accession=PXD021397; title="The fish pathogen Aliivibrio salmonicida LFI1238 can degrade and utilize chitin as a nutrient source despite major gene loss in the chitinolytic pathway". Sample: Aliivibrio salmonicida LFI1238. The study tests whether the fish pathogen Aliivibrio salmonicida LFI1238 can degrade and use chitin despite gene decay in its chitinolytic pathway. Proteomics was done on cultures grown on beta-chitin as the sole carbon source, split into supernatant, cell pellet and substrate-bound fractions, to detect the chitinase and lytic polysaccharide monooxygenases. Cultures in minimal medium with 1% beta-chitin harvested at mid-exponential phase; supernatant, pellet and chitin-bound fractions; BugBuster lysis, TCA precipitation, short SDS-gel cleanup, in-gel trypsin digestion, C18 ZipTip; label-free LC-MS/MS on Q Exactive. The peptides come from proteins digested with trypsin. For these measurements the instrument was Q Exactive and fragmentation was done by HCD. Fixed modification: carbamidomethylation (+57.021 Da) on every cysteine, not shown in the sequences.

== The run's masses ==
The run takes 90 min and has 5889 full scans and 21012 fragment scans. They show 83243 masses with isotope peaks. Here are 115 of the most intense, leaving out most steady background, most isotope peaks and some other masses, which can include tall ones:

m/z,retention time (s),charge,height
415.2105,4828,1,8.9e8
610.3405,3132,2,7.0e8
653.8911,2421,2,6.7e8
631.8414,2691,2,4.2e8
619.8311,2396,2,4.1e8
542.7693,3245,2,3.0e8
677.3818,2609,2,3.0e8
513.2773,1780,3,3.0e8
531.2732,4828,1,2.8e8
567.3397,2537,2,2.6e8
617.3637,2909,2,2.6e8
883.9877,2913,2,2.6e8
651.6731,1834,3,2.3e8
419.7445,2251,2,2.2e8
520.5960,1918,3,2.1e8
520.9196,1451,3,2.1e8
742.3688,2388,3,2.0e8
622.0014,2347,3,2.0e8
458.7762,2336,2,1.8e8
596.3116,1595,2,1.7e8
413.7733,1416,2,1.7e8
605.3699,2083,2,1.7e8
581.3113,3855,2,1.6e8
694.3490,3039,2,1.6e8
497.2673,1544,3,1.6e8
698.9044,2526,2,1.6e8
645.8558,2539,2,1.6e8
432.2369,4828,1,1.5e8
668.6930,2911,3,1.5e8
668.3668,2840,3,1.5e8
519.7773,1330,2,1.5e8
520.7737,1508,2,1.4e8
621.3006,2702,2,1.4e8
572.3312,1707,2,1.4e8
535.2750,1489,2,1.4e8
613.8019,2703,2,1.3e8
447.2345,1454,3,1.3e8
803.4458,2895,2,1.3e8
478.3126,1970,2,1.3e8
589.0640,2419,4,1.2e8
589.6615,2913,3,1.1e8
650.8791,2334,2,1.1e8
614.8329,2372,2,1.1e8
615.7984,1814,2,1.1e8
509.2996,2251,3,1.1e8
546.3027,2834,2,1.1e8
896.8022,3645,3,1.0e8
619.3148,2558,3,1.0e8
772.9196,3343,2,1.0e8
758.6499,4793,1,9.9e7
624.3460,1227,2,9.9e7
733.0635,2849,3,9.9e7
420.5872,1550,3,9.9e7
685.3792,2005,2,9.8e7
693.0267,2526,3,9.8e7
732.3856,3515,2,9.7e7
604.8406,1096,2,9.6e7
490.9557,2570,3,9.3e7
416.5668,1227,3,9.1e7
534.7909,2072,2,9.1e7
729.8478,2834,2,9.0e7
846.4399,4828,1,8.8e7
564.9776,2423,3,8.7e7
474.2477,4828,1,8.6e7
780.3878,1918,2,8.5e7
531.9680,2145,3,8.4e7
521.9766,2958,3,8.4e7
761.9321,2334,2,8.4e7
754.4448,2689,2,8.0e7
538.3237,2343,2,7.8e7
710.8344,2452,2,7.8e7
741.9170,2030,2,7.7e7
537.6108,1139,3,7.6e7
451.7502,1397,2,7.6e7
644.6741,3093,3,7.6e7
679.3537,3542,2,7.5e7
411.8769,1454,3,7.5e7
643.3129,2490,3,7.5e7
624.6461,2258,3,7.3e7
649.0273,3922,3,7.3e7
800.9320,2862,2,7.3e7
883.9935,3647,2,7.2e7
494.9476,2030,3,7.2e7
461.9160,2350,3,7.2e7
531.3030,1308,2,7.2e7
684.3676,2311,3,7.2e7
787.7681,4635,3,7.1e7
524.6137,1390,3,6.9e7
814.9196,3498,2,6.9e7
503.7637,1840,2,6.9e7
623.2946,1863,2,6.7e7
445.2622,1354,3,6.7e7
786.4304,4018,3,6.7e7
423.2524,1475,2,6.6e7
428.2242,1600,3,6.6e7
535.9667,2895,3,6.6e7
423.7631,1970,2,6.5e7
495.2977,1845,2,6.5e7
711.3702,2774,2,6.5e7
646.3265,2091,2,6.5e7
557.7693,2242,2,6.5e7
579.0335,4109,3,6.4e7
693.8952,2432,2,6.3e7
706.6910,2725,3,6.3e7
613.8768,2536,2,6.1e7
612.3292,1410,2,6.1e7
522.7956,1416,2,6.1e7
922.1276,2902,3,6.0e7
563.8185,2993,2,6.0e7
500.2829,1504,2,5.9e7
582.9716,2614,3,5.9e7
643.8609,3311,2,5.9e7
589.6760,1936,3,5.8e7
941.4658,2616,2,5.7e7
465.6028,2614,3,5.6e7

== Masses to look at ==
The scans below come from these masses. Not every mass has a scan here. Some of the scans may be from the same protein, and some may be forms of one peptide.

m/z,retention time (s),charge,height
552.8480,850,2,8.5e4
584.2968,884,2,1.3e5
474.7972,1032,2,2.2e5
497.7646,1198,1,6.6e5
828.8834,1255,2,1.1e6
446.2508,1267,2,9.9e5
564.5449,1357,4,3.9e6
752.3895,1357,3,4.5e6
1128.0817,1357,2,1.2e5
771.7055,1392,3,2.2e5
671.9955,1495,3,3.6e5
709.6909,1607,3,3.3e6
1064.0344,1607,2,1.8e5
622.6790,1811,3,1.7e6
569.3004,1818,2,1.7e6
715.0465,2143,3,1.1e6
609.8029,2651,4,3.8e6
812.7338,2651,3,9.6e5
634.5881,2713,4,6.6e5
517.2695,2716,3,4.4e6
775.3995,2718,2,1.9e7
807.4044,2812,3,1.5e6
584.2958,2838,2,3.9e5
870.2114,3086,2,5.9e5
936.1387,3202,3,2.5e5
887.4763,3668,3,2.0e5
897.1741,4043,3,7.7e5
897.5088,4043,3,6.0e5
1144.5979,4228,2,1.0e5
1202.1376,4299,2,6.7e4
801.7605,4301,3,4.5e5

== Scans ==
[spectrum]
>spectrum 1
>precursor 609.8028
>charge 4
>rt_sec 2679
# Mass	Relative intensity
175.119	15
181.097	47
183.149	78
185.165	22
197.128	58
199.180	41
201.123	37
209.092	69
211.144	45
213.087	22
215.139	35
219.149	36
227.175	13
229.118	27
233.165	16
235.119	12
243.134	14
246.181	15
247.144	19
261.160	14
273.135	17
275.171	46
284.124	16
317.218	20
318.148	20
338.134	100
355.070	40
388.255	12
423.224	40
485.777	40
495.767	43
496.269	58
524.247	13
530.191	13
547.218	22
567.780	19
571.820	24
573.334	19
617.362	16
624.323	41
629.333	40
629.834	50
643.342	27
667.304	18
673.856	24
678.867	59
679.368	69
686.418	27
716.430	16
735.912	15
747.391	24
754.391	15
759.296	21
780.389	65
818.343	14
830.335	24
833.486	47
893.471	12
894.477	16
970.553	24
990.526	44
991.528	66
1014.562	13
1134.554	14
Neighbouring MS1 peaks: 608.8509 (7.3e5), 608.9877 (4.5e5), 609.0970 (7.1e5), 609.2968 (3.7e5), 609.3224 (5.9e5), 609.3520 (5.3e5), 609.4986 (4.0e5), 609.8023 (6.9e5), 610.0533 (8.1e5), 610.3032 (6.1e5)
Shortlist:
- NM[Oxidation]N[Deamidated]GLPDALFVIDADHEHIAVK (favoured)
- N[Deamidated]M[Oxidation]NGLPDALFVIDADHEHIAVK (outside chance)
The doubt is over which residue is modified.
Source protein: Small ribosomal subunit protein uS2 (rpsB, B6EK57)
Peak identities, taking the likeliest candidate:
- 246.18: y2
- 317.22: y3
- 530.19: b5-NH3
- 547.22: b5
- 567.78: y10^2+
- 624.32: y11^2+
- 673.86: y12^2+
- 747.39: y13^2+
- 759.30: b7
- 830.34: b8
- 1134.55: y10

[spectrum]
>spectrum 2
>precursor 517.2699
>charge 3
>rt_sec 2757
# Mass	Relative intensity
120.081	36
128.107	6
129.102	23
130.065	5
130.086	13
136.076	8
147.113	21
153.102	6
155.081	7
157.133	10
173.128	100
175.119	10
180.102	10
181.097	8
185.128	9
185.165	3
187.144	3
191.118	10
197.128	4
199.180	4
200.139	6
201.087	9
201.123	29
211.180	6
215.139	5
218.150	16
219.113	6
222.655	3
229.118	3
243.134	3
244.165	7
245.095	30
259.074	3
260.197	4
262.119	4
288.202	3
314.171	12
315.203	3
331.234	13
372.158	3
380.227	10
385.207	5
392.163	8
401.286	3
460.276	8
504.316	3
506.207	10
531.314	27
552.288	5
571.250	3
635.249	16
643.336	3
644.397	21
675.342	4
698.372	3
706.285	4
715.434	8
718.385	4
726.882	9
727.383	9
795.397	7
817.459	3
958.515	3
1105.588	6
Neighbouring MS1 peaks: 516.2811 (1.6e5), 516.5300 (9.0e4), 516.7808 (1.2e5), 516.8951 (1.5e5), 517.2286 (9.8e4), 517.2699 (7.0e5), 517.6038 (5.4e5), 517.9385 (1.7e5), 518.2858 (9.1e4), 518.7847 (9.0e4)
Shortlist:
- TVPM[Oxidation]FNEALAELAK (secure)
Source protein: Small ribosomal subunit protein uS2 (rpsB, B6EK57)
Peak identities:
- 120.08: immonium F
- 129.10: y1-H2O
- 130.09: y1-NH3
- 147.11: y1
- 157.13: AL-CO internal
- 173.13: a2
- 185.13: AL internal
- 197.13: VP internal
- 200.14: y2-H2O
- 201.09: EA internal
- 201.12: b2
- 215.14: EL-CO internal
- 218.15: y2
- 243.13: EL internal
- 245.10: PM[Oxidation] internal
- 262.12: FN internal
- 314.17: EAL internal
- 331.23: y3
- 385.21: EALA internal
- 392.16: PM[Oxidation]F internal
- 460.28: y4
- 506.21: PM[Oxidation]FN internal
- 531.31: y5
- 635.25: PM[Oxidation]FNE internal
- 644.40: y6
- 675.34: y12^2+
- 706.29: PM[Oxidation]FNEA internal
- 715.43: y7
- 958.52: y9
- 1105.59: y10

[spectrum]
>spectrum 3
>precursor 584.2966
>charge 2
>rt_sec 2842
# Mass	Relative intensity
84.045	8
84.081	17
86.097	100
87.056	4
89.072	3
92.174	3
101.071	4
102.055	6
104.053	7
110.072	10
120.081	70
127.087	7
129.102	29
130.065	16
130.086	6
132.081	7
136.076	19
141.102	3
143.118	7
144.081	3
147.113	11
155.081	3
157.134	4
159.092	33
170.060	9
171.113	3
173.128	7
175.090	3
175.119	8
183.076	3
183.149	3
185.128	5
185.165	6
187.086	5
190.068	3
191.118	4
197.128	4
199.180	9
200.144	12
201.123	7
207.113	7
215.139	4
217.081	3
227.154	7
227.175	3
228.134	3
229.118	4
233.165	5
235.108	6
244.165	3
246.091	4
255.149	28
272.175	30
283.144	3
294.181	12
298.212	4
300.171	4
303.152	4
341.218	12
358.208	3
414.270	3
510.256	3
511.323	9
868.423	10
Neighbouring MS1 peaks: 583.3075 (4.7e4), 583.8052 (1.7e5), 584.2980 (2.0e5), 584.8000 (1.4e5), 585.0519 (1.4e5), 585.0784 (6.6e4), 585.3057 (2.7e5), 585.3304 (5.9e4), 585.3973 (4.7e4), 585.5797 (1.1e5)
Shortlist:
- WLGGMLTN[Deamidated]FK (uncertain)
Source protein: Small ribosomal subunit protein uS2 (rpsB, B6EK57), if the peptide is right
Peak identities:
- 84.08: immonium K-NH3
- 86.10: immonium L/I
- 104.05: immonium M
- 120.08: immonium F
- 129.10: y1-H2O
- 130.09: y1-NH3
- 143.12: LG-CO internal
- 147.11: y1
- 159.09: immonium W
- 171.11: LG internal
- 197.13: LT-H2O internal
- 215.14: LT internal
- 217.08: TN[Deamidated] internal
- 228.13: LGG internal
- 246.09: GGM internal
- 272.18: a2
- 294.18: y2
- 300.17: b2
- 510.26: y4
- 868.42: y8

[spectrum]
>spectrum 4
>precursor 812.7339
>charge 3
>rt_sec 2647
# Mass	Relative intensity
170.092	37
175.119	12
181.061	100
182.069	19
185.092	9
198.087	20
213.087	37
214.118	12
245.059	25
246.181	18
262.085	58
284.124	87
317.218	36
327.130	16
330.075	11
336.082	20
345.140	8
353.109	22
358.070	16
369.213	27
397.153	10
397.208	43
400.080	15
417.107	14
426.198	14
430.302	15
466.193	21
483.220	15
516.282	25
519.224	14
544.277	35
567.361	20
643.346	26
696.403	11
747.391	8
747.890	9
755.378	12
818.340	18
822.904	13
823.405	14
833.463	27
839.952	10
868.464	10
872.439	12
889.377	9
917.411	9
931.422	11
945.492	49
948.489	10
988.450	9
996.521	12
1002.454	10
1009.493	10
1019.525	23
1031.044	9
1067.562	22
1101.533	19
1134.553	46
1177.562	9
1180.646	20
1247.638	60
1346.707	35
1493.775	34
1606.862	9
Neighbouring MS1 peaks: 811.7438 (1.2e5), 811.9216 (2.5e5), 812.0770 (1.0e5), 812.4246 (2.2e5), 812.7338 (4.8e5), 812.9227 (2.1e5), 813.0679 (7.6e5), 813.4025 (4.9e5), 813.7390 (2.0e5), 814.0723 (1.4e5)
Shortlist:
- NM[Oxidation]N[Deamidated]GLPDALFVIDADHEHIAVK (probable)
Source protein: Small ribosomal subunit protein uS2 (rpsB, B6EK57)
Peak identities:
- 198.09: b2-CH4SO
- 245.06: b2-NH3
- 246.18: y2
- 262.09: b2
- 284.12: PDA internal
- 317.22: y3
- 397.21: LPDA internal
- 417.11: b4-NH3
- 430.30: y4
- 483.22: b5-CH4SO
- 544.28: PDALF internal
- 567.36: y5
- 643.35: PDALFV internal
- 696.40: y6
- 747.39: y13^2+
- 747.89: y13^2+ 13C
- 833.46: y7
- 945.49: y17^2+
- 948.49: y8
- 1019.53: y9
- 1134.55: y10
- 1247.64: y11
- 1346.71: y12
- 1493.78: y13
- 1606.86: y14

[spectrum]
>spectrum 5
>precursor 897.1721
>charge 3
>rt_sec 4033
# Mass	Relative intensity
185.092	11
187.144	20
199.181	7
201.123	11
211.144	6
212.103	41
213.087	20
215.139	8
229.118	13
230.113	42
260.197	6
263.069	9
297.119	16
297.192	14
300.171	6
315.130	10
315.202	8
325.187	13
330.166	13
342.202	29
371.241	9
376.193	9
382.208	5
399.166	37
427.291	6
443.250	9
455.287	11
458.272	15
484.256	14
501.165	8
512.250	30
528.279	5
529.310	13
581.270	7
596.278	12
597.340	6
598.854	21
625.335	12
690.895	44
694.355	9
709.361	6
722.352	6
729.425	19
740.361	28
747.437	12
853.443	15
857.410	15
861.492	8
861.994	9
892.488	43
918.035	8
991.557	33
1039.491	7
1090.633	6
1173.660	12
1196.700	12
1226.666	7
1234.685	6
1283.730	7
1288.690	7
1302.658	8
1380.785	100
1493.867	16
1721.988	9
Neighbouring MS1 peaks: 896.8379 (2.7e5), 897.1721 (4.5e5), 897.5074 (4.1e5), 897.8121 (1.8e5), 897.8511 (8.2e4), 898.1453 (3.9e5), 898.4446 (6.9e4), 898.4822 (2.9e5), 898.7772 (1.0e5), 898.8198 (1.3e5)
Shortlist:
- AASLPDWLIDIIPSPSDLGRPTIIK selected as M+1 (probable)
Source protein: Plasmid partition protein B (VSAL_p840_41, B6ET12)
Peak identities:
- 187.14: y3^2+
- 212.10: b3-H2O
- 230.11: b3
- 260.20: y2
- 325.19: b4-H2O
- 342.20: LID internal
- 399.17: PDW internal
- 455.29: LIDI internal
- 512.25: LPDW internal
- 528.28: DWLI internal
- 598.85: y11^2+
- 625.34: PDWLI internal
- 690.90: y13^2+
- 740.36: PDWLID internal
- 747.44: y14^2+
- 861.49: y16^2+
- 861.99: y16^2+ 13C
- 918.04: y17^2+
- 1173.66: y21^2+
- 1196.70: y11
- 1283.73: y12
- 1380.79: y13
- 1493.87: y14
- 1721.99: y16

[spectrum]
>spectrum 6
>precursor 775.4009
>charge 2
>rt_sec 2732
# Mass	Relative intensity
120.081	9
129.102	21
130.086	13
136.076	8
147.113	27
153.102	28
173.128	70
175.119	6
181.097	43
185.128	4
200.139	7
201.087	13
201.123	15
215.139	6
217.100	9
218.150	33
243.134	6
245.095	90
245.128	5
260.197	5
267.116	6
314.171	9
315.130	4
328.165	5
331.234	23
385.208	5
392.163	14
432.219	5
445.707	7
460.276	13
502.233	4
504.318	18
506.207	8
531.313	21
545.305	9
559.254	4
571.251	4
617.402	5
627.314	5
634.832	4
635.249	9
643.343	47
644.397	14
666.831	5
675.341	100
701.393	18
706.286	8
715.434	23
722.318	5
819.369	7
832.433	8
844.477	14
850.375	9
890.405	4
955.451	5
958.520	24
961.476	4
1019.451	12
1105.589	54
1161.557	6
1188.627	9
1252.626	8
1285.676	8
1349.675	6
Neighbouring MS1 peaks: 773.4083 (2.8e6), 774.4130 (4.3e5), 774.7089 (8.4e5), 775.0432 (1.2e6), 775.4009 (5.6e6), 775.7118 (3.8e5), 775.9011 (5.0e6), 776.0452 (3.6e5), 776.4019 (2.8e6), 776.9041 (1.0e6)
The same neutral mass as scan 2, at another charge and at about the same time. Recurring here: that scan's y3, y4, y5, y6, y7, y9, y10 and y12^2+.
Shortlist:
- TVPM[Oxidation]FNEALAELAK (secure)
Source protein: Small ribosomal subunit protein uS2 (rpsB, B6EK57)
Peak identities:
- 120.08: immonium F
- 129.10: y1-H2O
- 130.09: y1-NH3
- 147.11: y1
- 173.13: a2
- 185.13: AL internal
- 200.14: y2-H2O
- 201.09: EA internal
- 201.12: b2
- 215.14: EL-CO internal
- 217.10: PM[Oxidation]-CO internal
- 218.15: y2
- 243.13: EL internal
- 245.10: PM[Oxidation] internal
- 314.17: EAL internal
- 315.13: NEA internal
- 331.23: y3
- 385.21: EALA internal
- 392.16: PM[Oxidation]F internal
- 460.28: y4
- 506.21: PM[Oxidation]FN internal
- 531.31: y5
- 635.25: PM[Oxidation]FNE internal
- 643.34: y12-CH4SO^2+
- 644.40: y6
- 666.83: y12-NH3^2+
- 675.34: y12^2+
- 706.29: PM[Oxidation]FNEA internal
- 715.43: y7
- 844.48: y8
- 958.52: y9
- 1105.59: y10
- 1188.63: y11-CH4SO
- 1252.63: y11
- 1285.68: y12-CH4SO
- 1349.68: y12

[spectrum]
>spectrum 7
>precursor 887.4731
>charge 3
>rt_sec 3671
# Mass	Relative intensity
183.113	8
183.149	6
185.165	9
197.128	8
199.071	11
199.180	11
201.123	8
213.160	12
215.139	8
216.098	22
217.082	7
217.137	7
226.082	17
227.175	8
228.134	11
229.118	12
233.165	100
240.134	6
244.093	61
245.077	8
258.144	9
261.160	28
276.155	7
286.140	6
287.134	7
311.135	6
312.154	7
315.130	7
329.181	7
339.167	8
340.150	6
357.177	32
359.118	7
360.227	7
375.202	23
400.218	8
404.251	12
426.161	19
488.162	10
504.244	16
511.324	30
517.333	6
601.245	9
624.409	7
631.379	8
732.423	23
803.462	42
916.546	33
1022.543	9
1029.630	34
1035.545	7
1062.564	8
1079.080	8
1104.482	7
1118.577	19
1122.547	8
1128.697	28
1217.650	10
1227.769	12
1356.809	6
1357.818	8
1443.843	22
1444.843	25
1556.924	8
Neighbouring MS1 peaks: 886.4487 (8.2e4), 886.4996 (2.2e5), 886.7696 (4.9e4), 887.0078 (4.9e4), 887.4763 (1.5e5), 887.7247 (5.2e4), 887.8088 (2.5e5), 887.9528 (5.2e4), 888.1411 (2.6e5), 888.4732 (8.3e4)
Shortlist:
- FINELDENELSEVVLLATNLKEK (secure)
Source protein: Plasmid partition protein B (VSAL_p840_41, B6ET12)
Peak identities:
- 183.11: LS-H2O internal
- 185.17: VL-CO internal
- 199.07: SE-H2O internal
- 199.18: LL-CO internal
- 201.12: LS internal
- 213.16: VL internal
- 216.10: TN internal
- 217.08: SE internal
- 226.08: NE-H2O internal
- 227.18: LL internal
- 228.13: IN internal
- 229.12: LD internal
- 233.17: a2
- 244.09: NE internal
- 245.08: DE internal
- 258.14: y2-H2O
- 261.16: b2
- 276.16: y2
- 287.13: ATN internal
- 329.18: TNL internal
- 339.17: INE-H2O internal
- 357.18: INE internal
- 359.12: DEN internal
- 375.20: b3
- 400.22: LATN internal
- 404.25: y3
- 488.16: DENE internal
- 504.24: b4
- 517.33: y4
- 631.38: y5
- 732.42: y6
- 803.46: y7
- 916.55: y8
- 1022.54: y18^2+
- 1029.63: y9
- 1079.08: y19^2+
- 1104.48: b9
- 1128.70: y10
- 1227.77: y11
- 1356.81: y12
- 1357.82: y12 13C
- 1443.84: y13
- 1444.84: y13 13C
- 1556.92: y14

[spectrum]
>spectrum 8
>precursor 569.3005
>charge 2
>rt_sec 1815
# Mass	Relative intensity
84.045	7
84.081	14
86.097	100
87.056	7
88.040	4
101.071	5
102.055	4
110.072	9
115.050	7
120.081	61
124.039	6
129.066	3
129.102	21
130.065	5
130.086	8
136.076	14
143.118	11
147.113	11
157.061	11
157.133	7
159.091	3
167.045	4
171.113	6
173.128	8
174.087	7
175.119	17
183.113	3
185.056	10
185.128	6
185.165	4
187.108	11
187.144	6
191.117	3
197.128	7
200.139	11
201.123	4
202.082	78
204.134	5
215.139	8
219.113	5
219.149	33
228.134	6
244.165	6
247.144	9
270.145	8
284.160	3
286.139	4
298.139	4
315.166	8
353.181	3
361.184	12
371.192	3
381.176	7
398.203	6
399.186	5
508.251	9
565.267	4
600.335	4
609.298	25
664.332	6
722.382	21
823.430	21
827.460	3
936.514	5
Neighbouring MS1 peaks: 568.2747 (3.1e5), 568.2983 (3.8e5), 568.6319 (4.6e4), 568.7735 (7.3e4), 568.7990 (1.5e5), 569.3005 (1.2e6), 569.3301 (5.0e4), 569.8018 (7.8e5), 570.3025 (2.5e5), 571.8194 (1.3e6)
Shortlist:
- SNLTLTFGER (secure)
Source protein: Plasmid partition protein B (VSAL_p840_41, B6ET12)
Peak identities:
- 84.05: immonium E-H2O
- 86.10: immonium L/I
- 87.06: immonium N
- 102.06: immonium E
- 120.08: immonium F
- 174.09: a2
- 175.12: y1
- 185.06: b2-NH3
- 187.14: LT-CO internal
- 197.13: LT-H2O internal
- 200.14: NL-CO internal
- 202.08: b2
- 215.14: LT internal
- 228.13: NL internal
- 298.14: b3-NH3
- 315.17: b3
- 353.18: y6-NH3^2+
- 361.18: y3
- 398.20: b4-H2O
- 399.19: b4-NH3
- 508.25: y4
- 609.30: y5
- 722.38: y6
- 823.43: y7
- 936.51: y8

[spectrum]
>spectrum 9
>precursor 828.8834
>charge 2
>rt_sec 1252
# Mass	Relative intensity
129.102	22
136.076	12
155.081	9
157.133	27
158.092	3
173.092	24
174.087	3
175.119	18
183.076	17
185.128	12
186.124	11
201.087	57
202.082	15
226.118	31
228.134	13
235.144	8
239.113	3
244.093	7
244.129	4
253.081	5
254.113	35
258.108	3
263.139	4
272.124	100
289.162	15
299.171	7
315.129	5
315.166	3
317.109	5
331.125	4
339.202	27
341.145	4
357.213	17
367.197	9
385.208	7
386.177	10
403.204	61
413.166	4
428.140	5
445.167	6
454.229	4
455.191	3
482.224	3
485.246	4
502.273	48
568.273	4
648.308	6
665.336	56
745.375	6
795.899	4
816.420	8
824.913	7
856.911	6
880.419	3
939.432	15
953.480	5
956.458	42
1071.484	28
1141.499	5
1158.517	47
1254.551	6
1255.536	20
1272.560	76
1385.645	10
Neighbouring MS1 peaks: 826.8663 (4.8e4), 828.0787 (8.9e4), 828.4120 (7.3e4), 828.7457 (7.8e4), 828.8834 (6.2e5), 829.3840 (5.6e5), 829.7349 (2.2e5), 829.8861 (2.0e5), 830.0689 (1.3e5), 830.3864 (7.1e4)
Shortlist:
- EAAINSDQYYVNNR (secure)
Source protein: Small ribosomal subunit protein uS2 (rpsB, B6EK57)
Peak identities:
- 136.08: immonium Y
- 157.13: AI-CO internal
- 158.09: y1-NH3
- 173.09: a2
- 174.09: NS-CO internal
- 175.12: y1
- 183.08: b2-H2O
- 185.13: AI internal
- 201.09: b2
- 202.08: NS internal
- 228.13: IN internal
- 235.14: YV-CO internal
- 244.09: DQ internal
- 244.13: a3
- 254.11: b3-H2O
- 263.14: YV internal
- 272.12: b3
- 289.16: y2
- 299.17: AIN internal
- 315.17: INS internal
- 317.11: NSD internal
- 331.13: SDQ internal
- 357.21: a4
- 367.20: b4-H2O
- 385.21: b4
- 386.18: y3-NH3
- 403.20: y3
- 445.17: NSDQ internal
- 455.19: QYY internal
- 482.22: b5-NH3
- 485.25: y4-NH3
- 502.27: y4
- 568.27: b6-H2O
- 648.31: y5-NH3
- 665.34: y5
- 939.43: y7-NH3
- 956.46: y7
- 1071.48: y8
- 1141.50: y9-NH3
- 1158.52: y9
- 1254.55: b11
- 1255.54: y10-NH3
- 1272.56: y10
- 1385.65: y11

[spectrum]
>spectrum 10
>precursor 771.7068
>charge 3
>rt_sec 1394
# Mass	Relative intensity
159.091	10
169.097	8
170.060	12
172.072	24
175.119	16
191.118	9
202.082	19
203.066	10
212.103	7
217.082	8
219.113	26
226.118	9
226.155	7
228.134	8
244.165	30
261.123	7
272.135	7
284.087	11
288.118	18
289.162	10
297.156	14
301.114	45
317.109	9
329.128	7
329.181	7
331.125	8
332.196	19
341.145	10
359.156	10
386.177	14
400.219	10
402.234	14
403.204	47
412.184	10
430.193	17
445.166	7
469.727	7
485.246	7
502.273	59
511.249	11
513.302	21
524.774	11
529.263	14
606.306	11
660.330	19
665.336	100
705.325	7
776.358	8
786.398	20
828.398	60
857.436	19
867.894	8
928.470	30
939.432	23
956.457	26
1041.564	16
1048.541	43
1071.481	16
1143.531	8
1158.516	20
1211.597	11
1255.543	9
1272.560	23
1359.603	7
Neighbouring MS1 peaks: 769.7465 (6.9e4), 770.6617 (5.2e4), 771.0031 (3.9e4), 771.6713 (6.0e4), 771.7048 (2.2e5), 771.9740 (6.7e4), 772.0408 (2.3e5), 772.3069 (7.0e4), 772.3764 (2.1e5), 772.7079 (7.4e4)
Against scan 9, the neutral mass is about 656.35 Da heavier. Shared peaks include scan 9's y2, y3, y4, y5, y7, y8, y9 and y10. Moved by the same mass: scan 9's b2 to 857.44 (b9 here), b3 to 928.47 (b10 here), b4 to 1041.56 (b11 here).
Shortlist:
- AASEAVKEAAINSDQYYVNNR (secure)
Source protein: Small ribosomal subunit protein uS2 (rpsB, B6EK57)
Peak identities:
- 175.12: y1
- 202.08: NS internal
- 203.07: SD internal
- 212.10: b3-H2O
- 217.08: SE internal
- 228.13: IN internal
- 272.14: y2-NH3
- 288.12: ASE internal
- 289.16: y2
- 317.11: NSD internal
- 329.18: b7^2+
- 331.13: SDQ internal
- 341.15: b4-H2O
- 359.16: b4
- 386.18: y3-NH3
- 400.22: KEAA internal
- 403.20: y3
- 412.18: b5-H2O
- 430.19: b5
- 445.17: NSDQ internal
- 485.25: y4-NH3
- 502.27: y4
- 511.25: b6-H2O
- 529.26: b6
- 665.34: y5
- 786.40: b8
- 828.40: y6
- 857.44: b9
- 928.47: b10
- 939.43: y7-NH3
- 956.46: y7
- 1041.56: b11
- 1071.48: y8
- 1158.52: y9
- 1255.54: y10-NH3
- 1272.56: y10
Apparently also in the isolation window: AFIYPYKPTESAR, 2+, precursor 771.90. Ions: b2 219.11, b3 332.20, y6 660.33, y9 1048.54, y10 1211.60

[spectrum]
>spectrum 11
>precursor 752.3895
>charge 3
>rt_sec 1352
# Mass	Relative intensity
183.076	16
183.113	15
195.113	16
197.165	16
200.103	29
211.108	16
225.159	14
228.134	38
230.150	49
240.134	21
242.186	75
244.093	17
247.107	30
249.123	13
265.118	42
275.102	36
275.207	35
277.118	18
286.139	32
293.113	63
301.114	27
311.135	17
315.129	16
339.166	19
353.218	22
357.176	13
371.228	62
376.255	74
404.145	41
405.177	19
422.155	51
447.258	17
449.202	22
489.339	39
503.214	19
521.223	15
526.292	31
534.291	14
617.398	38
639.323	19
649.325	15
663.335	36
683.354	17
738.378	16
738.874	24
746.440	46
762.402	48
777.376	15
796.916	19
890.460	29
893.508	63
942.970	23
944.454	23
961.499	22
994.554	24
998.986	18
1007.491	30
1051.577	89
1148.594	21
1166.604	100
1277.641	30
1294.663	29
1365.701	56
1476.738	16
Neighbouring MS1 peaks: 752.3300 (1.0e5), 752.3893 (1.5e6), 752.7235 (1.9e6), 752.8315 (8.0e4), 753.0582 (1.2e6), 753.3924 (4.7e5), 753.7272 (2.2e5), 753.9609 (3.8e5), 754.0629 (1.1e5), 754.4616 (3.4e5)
Shortlist:
- LKEYEVQAQDGTFEQITKK (secure)
Source protein: Small ribosomal subunit protein uS2 (rpsB, B6EK57)
Peak identities:
- 200.10: QA internal
- 225.16: b2-NH3
- 228.13: VQ internal
- 230.15: TK internal
- 242.19: b2
- 244.09: QD internal
- 249.12: TF internal
- 265.12: EY-CO internal
- 275.10: EY-H2O internal
- 275.21: y2
- 277.12: FE internal
- 293.11: EY internal
- 301.11: QDG internal
- 315.13: AQD internal
- 339.17: EVQ-H2O internal
- 353.22: b3-H2O
- 357.18: EVQ internal
- 371.23: b3
- 376.26: y3
- 404.15: EYE-H2O internal
- 405.18: FEQ internal
- 422.16: EYE internal
- 447.26: y7^2+
- 489.34: y4
- 521.22: EYEV internal
- 526.29: y9^2+
- 534.29: b4
- 617.40: y5
- 639.32: y11-NH3^2+
- 663.34: b5
- 683.35: y12^2+
- 738.38: y13-H2O^2+
- 738.87: y13-NH3^2+
- 746.44: y6
- 762.40: b6
- 796.92: y14^2+
- 890.46: b7
- 893.51: y7
- 942.97: y16^2+
- 961.50: b8
- 994.55: y8
- 998.99: y17-NH3^2+
- 1007.49: y17^2+
- 1051.58: y9
- 1148.59: y10-H2O
- 1166.60: y10
- 1277.64: y11-NH3
- 1294.66: y11
- 1365.70: y12
- 1476.74: y13-NH3

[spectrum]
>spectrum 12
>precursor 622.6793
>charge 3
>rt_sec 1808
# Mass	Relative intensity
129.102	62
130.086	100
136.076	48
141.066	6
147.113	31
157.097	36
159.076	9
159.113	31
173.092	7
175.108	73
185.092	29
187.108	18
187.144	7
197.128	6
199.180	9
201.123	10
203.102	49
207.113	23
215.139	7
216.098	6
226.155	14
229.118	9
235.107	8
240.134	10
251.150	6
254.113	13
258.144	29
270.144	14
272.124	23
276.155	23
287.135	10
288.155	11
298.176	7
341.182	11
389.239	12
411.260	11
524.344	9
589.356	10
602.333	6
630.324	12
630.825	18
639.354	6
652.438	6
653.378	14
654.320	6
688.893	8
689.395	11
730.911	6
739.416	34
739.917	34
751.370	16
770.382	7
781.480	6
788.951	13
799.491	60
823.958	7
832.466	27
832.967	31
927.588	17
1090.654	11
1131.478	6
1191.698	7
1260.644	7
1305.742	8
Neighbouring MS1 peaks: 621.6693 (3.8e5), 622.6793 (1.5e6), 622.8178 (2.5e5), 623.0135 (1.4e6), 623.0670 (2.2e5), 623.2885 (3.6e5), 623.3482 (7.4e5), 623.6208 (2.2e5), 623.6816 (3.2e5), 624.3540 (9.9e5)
Shortlist:
- TTSVTANTYKPLSLIEK (secure)
Source protein: Plasmid partition protein B (VSAL_p840_41, B6ET12)
Peak identities:
- 129.10: y1-H2O
- 130.09: y1-NH3
- 136.08: immonium Y
- 147.11: y1
- 159.11: SV-CO internal
- 173.09: TA internal
- 175.11: a2
- 185.09: b2-H2O
- 187.11: SV internal
- 201.12: VT internal
- 203.10: b2
- 216.10: NT internal
- 226.16: KP internal
- 258.14: y2-H2O
- 270.14: TSV-H2O internal
- 272.12: b3-H2O
- 276.16: y2
- 287.14: TAN internal
- 288.16: TSV internal
- 298.18: PLS internal
- 389.24: y3
- 411.26: PLSL internal
- 524.34: PLSLI internal
- 589.36: y5
- 630.83: b12-NH3^2+
- 653.38: y11^2+
- 688.89: y12^2+
- 689.40: y12^2+ 13C
- 730.91: y13-NH3^2+
- 739.42: y13^2+
- 739.92: y13^2+ 13C
- 781.48: y7-H2O
- 788.95: y14^2+
- 799.49: y7
- 823.96: y15-NH3^2+
- 832.47: y15^2+
- 832.97: y15^2+ 13C
- 927.59: y8
- 1090.65: y9
- 1191.70: y10
- 1260.64: b12-NH3
- 1305.74: y11

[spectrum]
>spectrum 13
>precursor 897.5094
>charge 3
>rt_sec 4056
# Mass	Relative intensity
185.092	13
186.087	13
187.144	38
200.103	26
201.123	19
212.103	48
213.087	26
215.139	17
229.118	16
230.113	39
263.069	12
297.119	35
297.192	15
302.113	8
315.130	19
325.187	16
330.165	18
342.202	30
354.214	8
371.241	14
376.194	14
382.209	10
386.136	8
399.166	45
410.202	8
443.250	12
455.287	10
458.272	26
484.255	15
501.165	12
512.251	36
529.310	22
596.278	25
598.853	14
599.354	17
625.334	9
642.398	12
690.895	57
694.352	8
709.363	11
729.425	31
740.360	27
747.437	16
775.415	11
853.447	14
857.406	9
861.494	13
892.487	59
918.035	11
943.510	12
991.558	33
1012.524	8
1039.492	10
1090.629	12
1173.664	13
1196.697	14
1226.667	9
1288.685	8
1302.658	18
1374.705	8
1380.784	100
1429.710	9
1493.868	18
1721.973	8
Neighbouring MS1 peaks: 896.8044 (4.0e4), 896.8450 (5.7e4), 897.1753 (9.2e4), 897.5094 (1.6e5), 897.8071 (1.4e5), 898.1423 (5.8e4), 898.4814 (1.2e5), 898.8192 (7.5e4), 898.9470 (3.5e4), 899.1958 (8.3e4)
Shortlist:
- AASLPDWLIDIIPSPSDLGRPTIIK selected as M+2 (probable)
Source protein: Plasmid partition protein B (VSAL_p840_41, B6ET12)
Peak identities:
- 187.14: y3^2+
- 212.10: b3-H2O
- 230.11: b3
- 325.19: b4-H2O
- 342.20: LID internal
- 399.17: PDW internal
- 455.29: LIDI internal
- 512.25: LPDW internal
- 598.85: y11^2+
- 599.35: y11^2+ 13C
- 625.33: PDWLI internal
- 690.90: y13^2+
- 740.36: PDWLID internal
- 747.44: y14^2+
- 861.49: y16^2+
- 918.04: y17^2+
- 1173.66: y21^2+
- 1196.70: y11
- 1380.78: y13
- 1493.87: y14
- 1721.97: y16

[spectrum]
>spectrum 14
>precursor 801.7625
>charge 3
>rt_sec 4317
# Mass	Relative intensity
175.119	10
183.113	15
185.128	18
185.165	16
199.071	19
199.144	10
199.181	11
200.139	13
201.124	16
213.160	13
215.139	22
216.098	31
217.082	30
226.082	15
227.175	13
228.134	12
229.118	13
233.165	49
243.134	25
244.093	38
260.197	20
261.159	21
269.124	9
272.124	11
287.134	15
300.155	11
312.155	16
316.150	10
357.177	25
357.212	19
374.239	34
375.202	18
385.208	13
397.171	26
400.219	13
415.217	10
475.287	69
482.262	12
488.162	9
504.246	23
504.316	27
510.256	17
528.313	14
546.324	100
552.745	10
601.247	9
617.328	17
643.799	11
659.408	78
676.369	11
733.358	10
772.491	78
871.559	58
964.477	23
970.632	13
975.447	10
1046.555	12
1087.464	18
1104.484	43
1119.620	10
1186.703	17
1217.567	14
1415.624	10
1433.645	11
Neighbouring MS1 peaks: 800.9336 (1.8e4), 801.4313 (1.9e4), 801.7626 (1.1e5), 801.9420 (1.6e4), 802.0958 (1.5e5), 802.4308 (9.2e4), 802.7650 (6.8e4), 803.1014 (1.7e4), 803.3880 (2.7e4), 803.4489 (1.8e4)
Against scan 7, the neutral mass is about 257.13 Da lighter. The peaks in common include scan 7's b2, b3, b4 and b9. Shifted by that mass: that scan's y4 to 260.20 (y2 here), y5 to 374.24 (y3 here), y6 to 475.29 (y4 here), y7 to 546.32 (y5 here), y8 to 659.41 (y6 here).
Shortlist:
- FINELDENELSEVVLLATNLK (secure)
Source protein: Plasmid partition protein B (VSAL_p840_41, B6ET12)
Peak identities:
- 183.11: LS-H2O internal
- 185.13: LA internal
- 185.17: VL-CO internal
- 199.07: SE-H2O internal
- 199.14: VV internal
- 199.18: LL-CO internal
- 200.14: IN-CO internal
- 201.12: LS internal
- 213.16: VL internal
- 215.14: EL-CO internal
- 216.10: TN internal
- 217.08: SE internal
- 226.08: NE-H2O internal
- 227.18: LL internal
- 228.13: IN internal
- 229.12: LD internal
- 233.17: a2
- 243.13: EL internal
- 244.09: NE internal
- 260.20: y2
- 261.16: b2
- 269.12: ATN-H2O internal
- 287.13: ATN internal
- 316.15: SEV internal
- 357.18: INE internal
- 357.21: y3-NH3
- 374.24: y3
- 375.20: b3
- 400.22: LATN internal
- 415.22: SEVV internal
- 475.29: y4
- 488.16: DENE internal
- 504.25: b4
- 528.31: y5-H2O
- 546.32: y5
- 617.33: b5
- 659.41: y6
- 772.49: y7
- 871.56: y8
- 970.63: y9
- 975.45: b8
- 1087.46: b9-NH3
- 1104.48: b9
- 1186.70: y11
- 1217.57: b10
- 1415.62: b12-H2O
- 1433.65: b12

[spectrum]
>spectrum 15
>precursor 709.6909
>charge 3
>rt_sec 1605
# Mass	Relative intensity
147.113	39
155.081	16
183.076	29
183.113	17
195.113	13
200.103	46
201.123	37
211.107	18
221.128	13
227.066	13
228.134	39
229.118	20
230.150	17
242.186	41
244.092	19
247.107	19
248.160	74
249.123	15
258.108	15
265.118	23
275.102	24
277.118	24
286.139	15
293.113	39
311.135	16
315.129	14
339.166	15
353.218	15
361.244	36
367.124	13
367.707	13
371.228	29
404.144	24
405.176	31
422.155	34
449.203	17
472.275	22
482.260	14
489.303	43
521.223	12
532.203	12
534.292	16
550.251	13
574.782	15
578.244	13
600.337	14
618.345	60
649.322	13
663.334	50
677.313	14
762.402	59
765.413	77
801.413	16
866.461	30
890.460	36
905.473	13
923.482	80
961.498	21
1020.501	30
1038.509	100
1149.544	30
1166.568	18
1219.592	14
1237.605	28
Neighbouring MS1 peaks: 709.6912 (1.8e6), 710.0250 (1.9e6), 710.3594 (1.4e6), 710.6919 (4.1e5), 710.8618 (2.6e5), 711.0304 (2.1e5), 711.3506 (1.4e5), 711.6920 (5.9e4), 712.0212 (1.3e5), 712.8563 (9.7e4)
Compared with scan 11, the neutral mass is about 128.10 Da lighter. Shared peaks include that scan's b2, b3, b4, b5, b6, b7 and b8. Shifted by that mass: that scan's y2 to 147.11 (y1 here), y3 to 248.16 (y2 here), y4 to 361.24 (y3 here), y5 to 489.30 (y4 here), y6 to 618.35 (y5 here).
Shortlist:
- LKEYEVQAQDGTFEQITK (secure)
Source protein: Small ribosomal subunit protein uS2 (rpsB, B6EK57)
Peak identities:
- 147.11: y1
- 200.10: QA internal
- 201.12: EV-CO internal
- 211.11: EV-H2O internal
- 221.13: TF-CO internal
- 228.13: VQ internal
- 229.12: EV internal
- 230.15: y2-H2O
- 242.19: b2
- 244.09: QD internal
- 248.16: y2
- 249.12: TF internal
- 258.11: EQ internal
- 265.12: EY-CO internal
- 275.10: EY-H2O internal
- 277.12: FE internal
- 293.11: EY internal
- 315.13: AQD internal
- 353.22: b3-H2O
- 361.24: y3
- 371.23: b3
- 404.14: EYE-H2O internal
- 405.18: FEQ internal
- 422.16: EYE internal
- 472.28: y4-NH3
- 489.30: y4
- 521.22: EYEV internal
- 534.29: b4
- 550.25: KEYE internal
- 574.78: y10-H2O^2+
- 600.34: y5-H2O
- 618.35: y5
- 663.33: b5
- 762.40: b6
- 765.41: y6
- 866.46: y7
- 890.46: b7
- 905.47: y8-H2O
- 923.48: y8
- 961.50: b8
- 1020.50: y9-H2O
- 1038.51: y9
- 1149.54: y10-NH3
- 1166.57: y10
- 1219.59: y11-H2O
- 1237.61: y11

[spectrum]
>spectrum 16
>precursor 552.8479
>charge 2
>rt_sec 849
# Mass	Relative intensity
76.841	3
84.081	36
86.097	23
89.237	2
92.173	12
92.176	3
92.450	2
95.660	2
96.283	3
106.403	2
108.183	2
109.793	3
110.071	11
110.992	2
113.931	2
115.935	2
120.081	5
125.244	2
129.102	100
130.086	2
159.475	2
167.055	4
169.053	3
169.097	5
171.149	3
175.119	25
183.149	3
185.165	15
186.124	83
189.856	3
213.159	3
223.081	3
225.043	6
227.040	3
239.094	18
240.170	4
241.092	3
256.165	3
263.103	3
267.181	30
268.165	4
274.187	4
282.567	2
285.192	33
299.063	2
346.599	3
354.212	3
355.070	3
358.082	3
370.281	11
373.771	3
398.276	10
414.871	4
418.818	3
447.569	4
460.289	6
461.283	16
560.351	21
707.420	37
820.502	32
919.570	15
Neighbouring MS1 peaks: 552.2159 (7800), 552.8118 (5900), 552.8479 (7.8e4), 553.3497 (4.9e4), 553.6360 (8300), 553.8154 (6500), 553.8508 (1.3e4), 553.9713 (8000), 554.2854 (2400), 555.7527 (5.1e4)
Shortlist:
- GKVLFVGTKR (secure)
Source protein: Small ribosomal subunit protein uS2 (rpsB, B6EK57)
Peak identities:
- 84.08: immonium K-NH3
- 86.10: immonium L/I
- 120.08: immonium F
- 169.10: b2-NH3
- 175.12: y1
- 185.17: VL-CO internal
- 186.12: b2
- 213.16: VL internal
- 267.18: b3-H2O
- 268.17: b3-NH3
- 285.19: b3
- 354.21: y6^2+
- 370.28: a4
- 398.28: b4
- 460.29: y8^2+
- 461.28: y4
- 560.35: y5
- 707.42: y6
- 820.50: y7
- 919.57: y8

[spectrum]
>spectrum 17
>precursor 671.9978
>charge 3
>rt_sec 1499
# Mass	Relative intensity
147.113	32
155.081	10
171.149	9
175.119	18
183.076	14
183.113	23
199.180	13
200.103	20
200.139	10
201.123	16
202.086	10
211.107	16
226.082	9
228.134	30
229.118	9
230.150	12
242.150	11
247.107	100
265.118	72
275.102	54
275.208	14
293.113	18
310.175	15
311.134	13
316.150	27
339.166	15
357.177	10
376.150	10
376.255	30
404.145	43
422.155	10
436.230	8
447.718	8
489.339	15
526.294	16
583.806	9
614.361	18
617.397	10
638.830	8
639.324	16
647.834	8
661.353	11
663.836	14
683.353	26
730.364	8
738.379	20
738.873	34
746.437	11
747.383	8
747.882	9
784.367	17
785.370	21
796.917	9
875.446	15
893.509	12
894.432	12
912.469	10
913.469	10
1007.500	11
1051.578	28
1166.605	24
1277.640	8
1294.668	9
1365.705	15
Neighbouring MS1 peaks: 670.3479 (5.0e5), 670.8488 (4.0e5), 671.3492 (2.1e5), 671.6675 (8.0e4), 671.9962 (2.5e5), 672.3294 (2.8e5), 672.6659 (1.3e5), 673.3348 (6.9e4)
Relative to scan 11, this peptide measures about 241.18 Da lighter. Shared peaks include that scan's y7, y9, y9^2+, y10, y11, y12, y12^2+ and y14^2+. Moved by the same mass: that scan's b4 to 293.11 (b2 here), b5 to 422.16 (b3 here).
Shortlist:
- EYEVQAQDGTFEQITKK (secure)
Source protein: Small ribosomal subunit protein uS2 (rpsB, B6EK57)
Peak identities:
- 147.11: y1
- 200.10: QA internal
- 200.14: VQ-CO internal
- 201.12: EV-CO internal
- 211.11: EV-H2O internal
- 228.13: VQ internal
- 229.12: EV internal
- 230.15: TK internal
- 242.15: QI internal
- 265.12: a2
- 275.10: b2-H2O
- 275.21: y2
- 293.11: b2
- 339.17: EVQ-H2O internal
- 357.18: EVQ internal
- 376.26: y3
- 404.15: b3-H2O
- 422.16: b3
- 489.34: y4
- 526.29: y9^2+
- 583.81: y10^2+
- 617.40: y5
- 638.83: y11-H2O^2+
- 639.32: y11-NH3^2+
- 647.83: y11^2+
- 683.35: y12^2+
- 738.38: y13-H2O^2+
- 738.87: y13-NH3^2+
- 746.44: y6
- 747.38: y13^2+
- 747.88: y13^2+ 13C
- 796.92: y14^2+
- 893.51: y7
- 1051.58: y9
- 1166.61: y10
- 1277.64: y11-NH3
- 1294.67: y11
- 1365.71: y12

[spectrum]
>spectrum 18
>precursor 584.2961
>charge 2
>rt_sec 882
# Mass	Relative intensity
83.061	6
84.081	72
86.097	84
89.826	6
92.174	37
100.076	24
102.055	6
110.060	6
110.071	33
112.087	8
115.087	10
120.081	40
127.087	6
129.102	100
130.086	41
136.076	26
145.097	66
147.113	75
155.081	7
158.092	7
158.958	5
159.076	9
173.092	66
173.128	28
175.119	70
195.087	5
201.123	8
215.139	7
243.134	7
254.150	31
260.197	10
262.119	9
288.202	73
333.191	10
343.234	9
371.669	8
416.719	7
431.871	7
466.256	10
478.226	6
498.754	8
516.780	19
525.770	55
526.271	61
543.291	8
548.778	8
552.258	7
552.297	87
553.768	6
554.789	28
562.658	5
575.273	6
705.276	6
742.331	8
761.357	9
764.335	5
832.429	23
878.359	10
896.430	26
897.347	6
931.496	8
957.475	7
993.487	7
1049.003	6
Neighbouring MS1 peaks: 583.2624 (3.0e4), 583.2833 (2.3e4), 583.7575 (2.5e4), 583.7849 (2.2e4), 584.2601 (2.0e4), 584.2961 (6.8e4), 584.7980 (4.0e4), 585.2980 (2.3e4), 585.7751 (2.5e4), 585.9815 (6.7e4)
Shortlist:
- ATVSMRDM[Oxidation]LK (probable)
- ATVSM[Oxidation]RDMLK (outside chance)
The doubt is over which residue is modified.
Source protein: Small ribosomal subunit protein uS2 (rpsB, B6EK57)
Peak identities, taking the likeliest candidate:
- 84.08: immonium K-NH3
- 86.10: immonium L/I
- 112.09: immonium R-NH3
- 129.10: y1-H2O
- 130.09: y1-NH3
- 145.10: a2
- 147.11: y1
- 155.08: b2-H2O
- 173.09: b2
- 254.15: b3-H2O
- 260.20: y2
- 343.23: y3-CH4SO
- 516.78: y9-CH4SO^2+
- 548.78: y9^2+
- 552.30: precursor-CH4SO^2+
- 761.36: b7
- 832.43: y7-CH4SO
- 896.43: y7
- 931.50: y8-CH4SO
- 957.48: b9-CH4SO

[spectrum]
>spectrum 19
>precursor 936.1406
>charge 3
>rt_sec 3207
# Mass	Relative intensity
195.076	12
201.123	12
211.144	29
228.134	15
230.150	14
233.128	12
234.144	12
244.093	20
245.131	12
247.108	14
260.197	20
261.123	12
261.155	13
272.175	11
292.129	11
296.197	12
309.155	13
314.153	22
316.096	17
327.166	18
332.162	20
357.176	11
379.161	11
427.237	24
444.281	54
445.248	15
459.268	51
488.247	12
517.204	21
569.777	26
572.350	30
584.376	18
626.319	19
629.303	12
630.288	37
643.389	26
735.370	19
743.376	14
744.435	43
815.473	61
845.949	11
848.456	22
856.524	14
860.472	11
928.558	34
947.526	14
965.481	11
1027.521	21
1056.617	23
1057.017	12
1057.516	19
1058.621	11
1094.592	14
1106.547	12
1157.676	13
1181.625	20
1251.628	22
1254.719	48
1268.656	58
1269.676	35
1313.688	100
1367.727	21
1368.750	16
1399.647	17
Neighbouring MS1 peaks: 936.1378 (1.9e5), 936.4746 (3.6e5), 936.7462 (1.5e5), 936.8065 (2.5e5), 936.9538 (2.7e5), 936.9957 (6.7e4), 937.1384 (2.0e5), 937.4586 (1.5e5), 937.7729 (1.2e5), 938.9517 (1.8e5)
Shortlist:
- QYQNLINEGTYNNPTQLATALGLNR (probable)
Source protein: Plasmid partition protein B (VSAL_p840_41, B6ET12)
Peak identities:
- 292.13: b2
- 309.16: PTQ-H2O internal
- 327.17: PTQ internal
- 357.18: INE internal
- 379.16: TYN internal
- 459.27: y4
- 517.20: b4-NH3
- 572.35: y5
- 629.30: b5-H2O
- 630.29: b5-NH3
- 643.39: y6
- 743.38: b6-NH3
- 744.44: y7
- 815.47: y8
- 928.56: y9
- 1056.62: y10
- 1157.68: y11
- 1254.72: y12
- 1368.75: y13

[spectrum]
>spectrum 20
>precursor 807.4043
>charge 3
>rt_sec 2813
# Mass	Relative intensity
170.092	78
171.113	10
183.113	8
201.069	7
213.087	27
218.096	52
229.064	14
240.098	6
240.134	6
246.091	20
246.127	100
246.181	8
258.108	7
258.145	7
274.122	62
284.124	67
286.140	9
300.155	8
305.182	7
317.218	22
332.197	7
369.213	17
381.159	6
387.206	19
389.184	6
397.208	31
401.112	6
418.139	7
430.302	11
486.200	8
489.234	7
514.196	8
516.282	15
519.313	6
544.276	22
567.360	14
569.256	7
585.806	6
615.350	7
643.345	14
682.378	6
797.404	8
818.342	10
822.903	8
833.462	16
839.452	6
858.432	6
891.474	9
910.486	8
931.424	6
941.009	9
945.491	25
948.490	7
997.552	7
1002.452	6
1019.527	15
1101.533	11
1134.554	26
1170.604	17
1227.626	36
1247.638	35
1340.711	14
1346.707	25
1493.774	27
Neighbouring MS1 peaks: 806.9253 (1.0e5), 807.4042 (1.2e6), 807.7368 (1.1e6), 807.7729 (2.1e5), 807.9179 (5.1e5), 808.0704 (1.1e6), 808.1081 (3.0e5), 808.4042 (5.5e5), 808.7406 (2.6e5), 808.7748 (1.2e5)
Against scan 4, this peptide measures about 15.99 Da lighter. The peaks in common include scan 4's y7, y8, y9, y10, y11, y12, y13 and y17^2+. Moved by the same mass: scan 4's b2 to 246.09.
Shortlist:
- NMN[Deamidated]GLPDALFVIDADHEHIAVK (probable)
Source protein: Small ribosomal subunit protein uS2 (rpsB, B6EK57)
Peak identities:
- 218.10: a2
- 229.06: b2-NH3
- 246.09: b2
- 246.18: y2
- 284.12: PDA internal
- 286.14: N[Deamidated]GL internal
- 300.16: DAL internal
- 317.22: y3
- 332.20: ALF internal
- 397.21: LPDA internal
- 401.11: b4-NH3
- 418.14: b4
- 430.30: y4
- 514.20: b5-NH3
- 544.28: PDALF internal
- 567.36: y5
- 643.35: PDALFV internal
- 833.46: y7
- 839.45: y15^2+
- 945.49: y17^2+
- 948.49: y8
- 1019.53: y9
- 1134.55: y10
- 1247.64: y11
- 1346.71: y12
- 1493.77: y13

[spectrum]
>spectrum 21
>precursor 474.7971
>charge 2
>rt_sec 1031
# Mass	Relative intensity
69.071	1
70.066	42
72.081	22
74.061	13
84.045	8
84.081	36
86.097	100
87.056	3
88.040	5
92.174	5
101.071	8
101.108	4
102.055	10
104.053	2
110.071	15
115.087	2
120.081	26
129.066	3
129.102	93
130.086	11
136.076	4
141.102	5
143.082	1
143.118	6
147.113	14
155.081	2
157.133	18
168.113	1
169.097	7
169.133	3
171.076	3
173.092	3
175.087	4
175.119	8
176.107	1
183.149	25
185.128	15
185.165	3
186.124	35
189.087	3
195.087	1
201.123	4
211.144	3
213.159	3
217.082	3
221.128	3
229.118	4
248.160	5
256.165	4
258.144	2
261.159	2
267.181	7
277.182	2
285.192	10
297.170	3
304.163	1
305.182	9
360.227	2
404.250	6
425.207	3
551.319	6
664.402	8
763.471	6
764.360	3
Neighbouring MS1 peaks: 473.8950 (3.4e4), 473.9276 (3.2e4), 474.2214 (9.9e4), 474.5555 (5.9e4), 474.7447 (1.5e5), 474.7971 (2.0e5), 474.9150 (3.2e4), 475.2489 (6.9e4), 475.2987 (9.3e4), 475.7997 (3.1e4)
Compared with scan 16, the neutral mass is about 156.10 Da lighter. Recurring here: that scan's b2 and b3. Shifted by that mass: that scan's y4 to 305.18 (y3 here), y5 to 404.25 (y4 here), y6 to 551.32 (y5 here), y7 to 664.40 (y6 here), y8 to 763.47 (y7 here).
Shortlist:
- GKVLFVGTK (secure)
Source protein: Small ribosomal subunit protein uS2 (rpsB, B6EK57)
Peak identities:
- 72.08: immonium V
- 74.06: immonium T
- 84.08: immonium K-NH3
- 86.10: immonium L/I
- 101.11: immonium K
- 120.08: immonium F
- 129.10: y1-H2O
- 130.09: y1-NH3
- 147.11: y1
- 168.11: b2-H2O
- 169.10: b2-NH3
- 185.17: VL-CO internal
- 186.12: b2
- 213.16: VL internal
- 248.16: y2
- 258.14: VGT internal
- 261.16: LF internal
- 267.18: b3-H2O
- 285.19: b3
- 304.16: FVG internal
- 305.18: y3
- 360.23: VLF internal
- 404.25: y4
- 551.32: y5
- 664.40: y6
- 763.47: y7

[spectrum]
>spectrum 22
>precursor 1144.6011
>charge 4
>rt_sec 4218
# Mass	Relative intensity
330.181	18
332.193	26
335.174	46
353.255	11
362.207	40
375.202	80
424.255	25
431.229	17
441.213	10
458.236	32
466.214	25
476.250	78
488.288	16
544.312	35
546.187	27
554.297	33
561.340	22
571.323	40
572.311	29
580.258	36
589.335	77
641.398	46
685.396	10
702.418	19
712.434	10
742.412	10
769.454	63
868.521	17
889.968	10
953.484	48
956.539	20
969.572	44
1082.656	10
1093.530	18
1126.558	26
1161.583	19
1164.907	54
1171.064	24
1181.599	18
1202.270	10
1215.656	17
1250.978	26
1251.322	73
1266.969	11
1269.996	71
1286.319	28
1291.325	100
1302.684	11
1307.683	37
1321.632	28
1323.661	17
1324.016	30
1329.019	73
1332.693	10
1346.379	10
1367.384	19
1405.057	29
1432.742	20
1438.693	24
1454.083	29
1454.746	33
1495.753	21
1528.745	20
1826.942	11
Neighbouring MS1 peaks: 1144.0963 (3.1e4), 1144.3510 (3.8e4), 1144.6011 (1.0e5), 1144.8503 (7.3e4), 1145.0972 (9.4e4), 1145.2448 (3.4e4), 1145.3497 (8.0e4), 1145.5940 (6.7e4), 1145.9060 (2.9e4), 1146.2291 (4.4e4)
Shortlist: no peptide assigned

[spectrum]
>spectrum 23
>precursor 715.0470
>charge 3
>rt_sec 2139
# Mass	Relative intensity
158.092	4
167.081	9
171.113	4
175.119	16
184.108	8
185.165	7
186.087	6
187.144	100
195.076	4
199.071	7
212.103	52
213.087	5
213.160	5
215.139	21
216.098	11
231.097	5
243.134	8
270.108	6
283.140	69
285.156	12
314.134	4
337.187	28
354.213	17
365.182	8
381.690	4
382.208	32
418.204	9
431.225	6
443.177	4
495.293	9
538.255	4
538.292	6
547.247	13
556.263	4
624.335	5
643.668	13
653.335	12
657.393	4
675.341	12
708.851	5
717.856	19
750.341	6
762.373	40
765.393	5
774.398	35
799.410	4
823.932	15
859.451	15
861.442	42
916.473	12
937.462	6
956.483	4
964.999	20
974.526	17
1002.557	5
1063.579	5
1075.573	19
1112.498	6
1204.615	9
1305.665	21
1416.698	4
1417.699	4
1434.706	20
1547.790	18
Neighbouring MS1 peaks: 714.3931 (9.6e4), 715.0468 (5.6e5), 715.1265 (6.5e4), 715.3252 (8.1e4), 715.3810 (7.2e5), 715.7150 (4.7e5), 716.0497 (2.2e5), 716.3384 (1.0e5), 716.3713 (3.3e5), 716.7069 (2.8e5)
Shortlist:
- TLPNAVIETETIVSKENER (secure)
Source protein: Plasmid partition protein B (VSAL_p840_41, B6ET12)
Peak identities:
- 158.09: y1-NH3
- 171.11: AV internal
- 175.12: y1
- 184.11: PN-CO internal
- 185.17: VI-CO internal
- 186.09: NA internal
- 187.14: a2
- 212.10: PN internal
- 213.09: ET-H2O internal
- 213.16: VI internal
- 215.14: b2
- 231.10: ET internal
- 243.13: IE internal
- 283.14: PNA internal
- 285.16: NAV internal
- 381.69: y6^2+
- 382.21: PNAV internal
- 418.20: y3
- 431.23: y7^2+
- 495.29: PNAVI internal
- 538.29: y9^2+
- 547.25: y4
- 624.34: PNAVIE internal
- 643.67: y17^3+
- 653.34: y11^2+
- 675.34: y5
- 708.85: y12-H2O^2+
- 717.86: y12^2+
- 762.37: y6
- 765.39: y13-H2O^2+
- 774.40: y13^2+
- 823.93: y14^2+
- 859.45: y15^2+
- 861.44: y7
- 916.47: y16^2+
- 956.48: y17-NH3^2+
- 965.00: y17^2+
- 974.53: y8
- 1075.57: y9
- 1204.62: y10
- 1305.67: y11
- 1416.70: y12-H2O
- 1417.70: y12-H2O 13C
- 1434.71: y12
- 1547.79: y13

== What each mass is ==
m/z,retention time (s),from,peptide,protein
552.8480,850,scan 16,GKVLFVGTKR,rpsB
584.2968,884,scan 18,ATVSMRDM[Oxidation]LK (site uncertain),rpsB
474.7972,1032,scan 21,GKVLFVGTK,rpsB
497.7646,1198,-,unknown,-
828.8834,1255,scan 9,EAAINSDQYYVNNR,rpsB
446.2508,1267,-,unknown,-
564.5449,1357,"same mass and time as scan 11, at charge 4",LKEYEVQAQDGTFEQITKK,rpsB
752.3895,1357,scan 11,LKEYEVQAQDGTFEQITKK,rpsB
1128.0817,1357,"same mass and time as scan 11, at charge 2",LKEYEVQAQDGTFEQITKK,rpsB
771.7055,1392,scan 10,AASEAVKEAAINSDQYYVNNR,rpsB
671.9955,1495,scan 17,EYEVQAQDGTFEQITKK,rpsB
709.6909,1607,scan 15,LKEYEVQAQDGTFEQITK,rpsB
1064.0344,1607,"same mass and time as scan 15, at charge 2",LKEYEVQAQDGTFEQITK,rpsB
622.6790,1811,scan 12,TTSVTANTYKPLSLIEK,Plasmid partition protein B (B6ET12)
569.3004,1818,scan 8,SNLTLTFGER,Plasmid partition protein B (B6ET12)
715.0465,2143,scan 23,TLPNAVIETETIVSKENER,Plasmid partition protein B (B6ET12)
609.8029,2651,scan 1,NM[Oxidation]N[Deamidated]GLPDALFVIDADHEHIAVK (site uncertain),rpsB
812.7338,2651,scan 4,NM[Oxidation]N[Deamidated]GLPDALFVIDADHEHIAVK,rpsB
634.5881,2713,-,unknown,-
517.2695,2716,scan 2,TVPM[Oxidation]FNEALAELAK,rpsB
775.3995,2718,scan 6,TVPM[Oxidation]FNEALAELAK,rpsB
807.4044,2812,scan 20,NMN[Deamidated]GLPDALFVIDADHEHIAVK,rpsB
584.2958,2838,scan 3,WLGGMLTN[Deamidated]FK (uncertain),"rpsB, if the peptide is right"
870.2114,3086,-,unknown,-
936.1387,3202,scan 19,QYQNLINEGTYNNPTQLATALGLNR,Plasmid partition protein B (B6ET12)
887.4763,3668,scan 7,FINELDENELSEVVLLATNLKEK,Plasmid partition protein B (B6ET12)
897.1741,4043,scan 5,AASLPDWLIDIIPSPSDLGRPTIIK selected as M+1,Plasmid partition protein B (B6ET12)
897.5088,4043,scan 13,AASLPDWLIDIIPSPSDLGRPTIIK selected as M+2,Plasmid partition protein B (B6ET12)
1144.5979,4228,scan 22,unknown,-
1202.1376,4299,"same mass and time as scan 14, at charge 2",FINELDENELSEVVLLATNLK,Plasmid partition protein B (B6ET12)
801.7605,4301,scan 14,FINELDENELSEVVLLATNLK,Plasmid partition protein B (B6ET12)

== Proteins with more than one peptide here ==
- Scans 1, 2, 4, 6, 9, 10, 11, 15, 16, 17, 18, 20 and 21: 10 peptides of Small ribosomal subunit protein uS2 (rpsB, B6EK57). These scans cover residues 2-11, 46-59, 65-95, 114-132 and 153-174 of its 243 residues. Scan 3 may belong here too.
- Scans 5, 7, 8, 12, 13, 14, 19 and 23: 7 peptides of Plasmid partition protein B (VSAL_p840_41, B6ET12). These scans cover residues 46-55, 63-81, 151-167, 170-194, 203-227 and 231-253 of its 335 residues.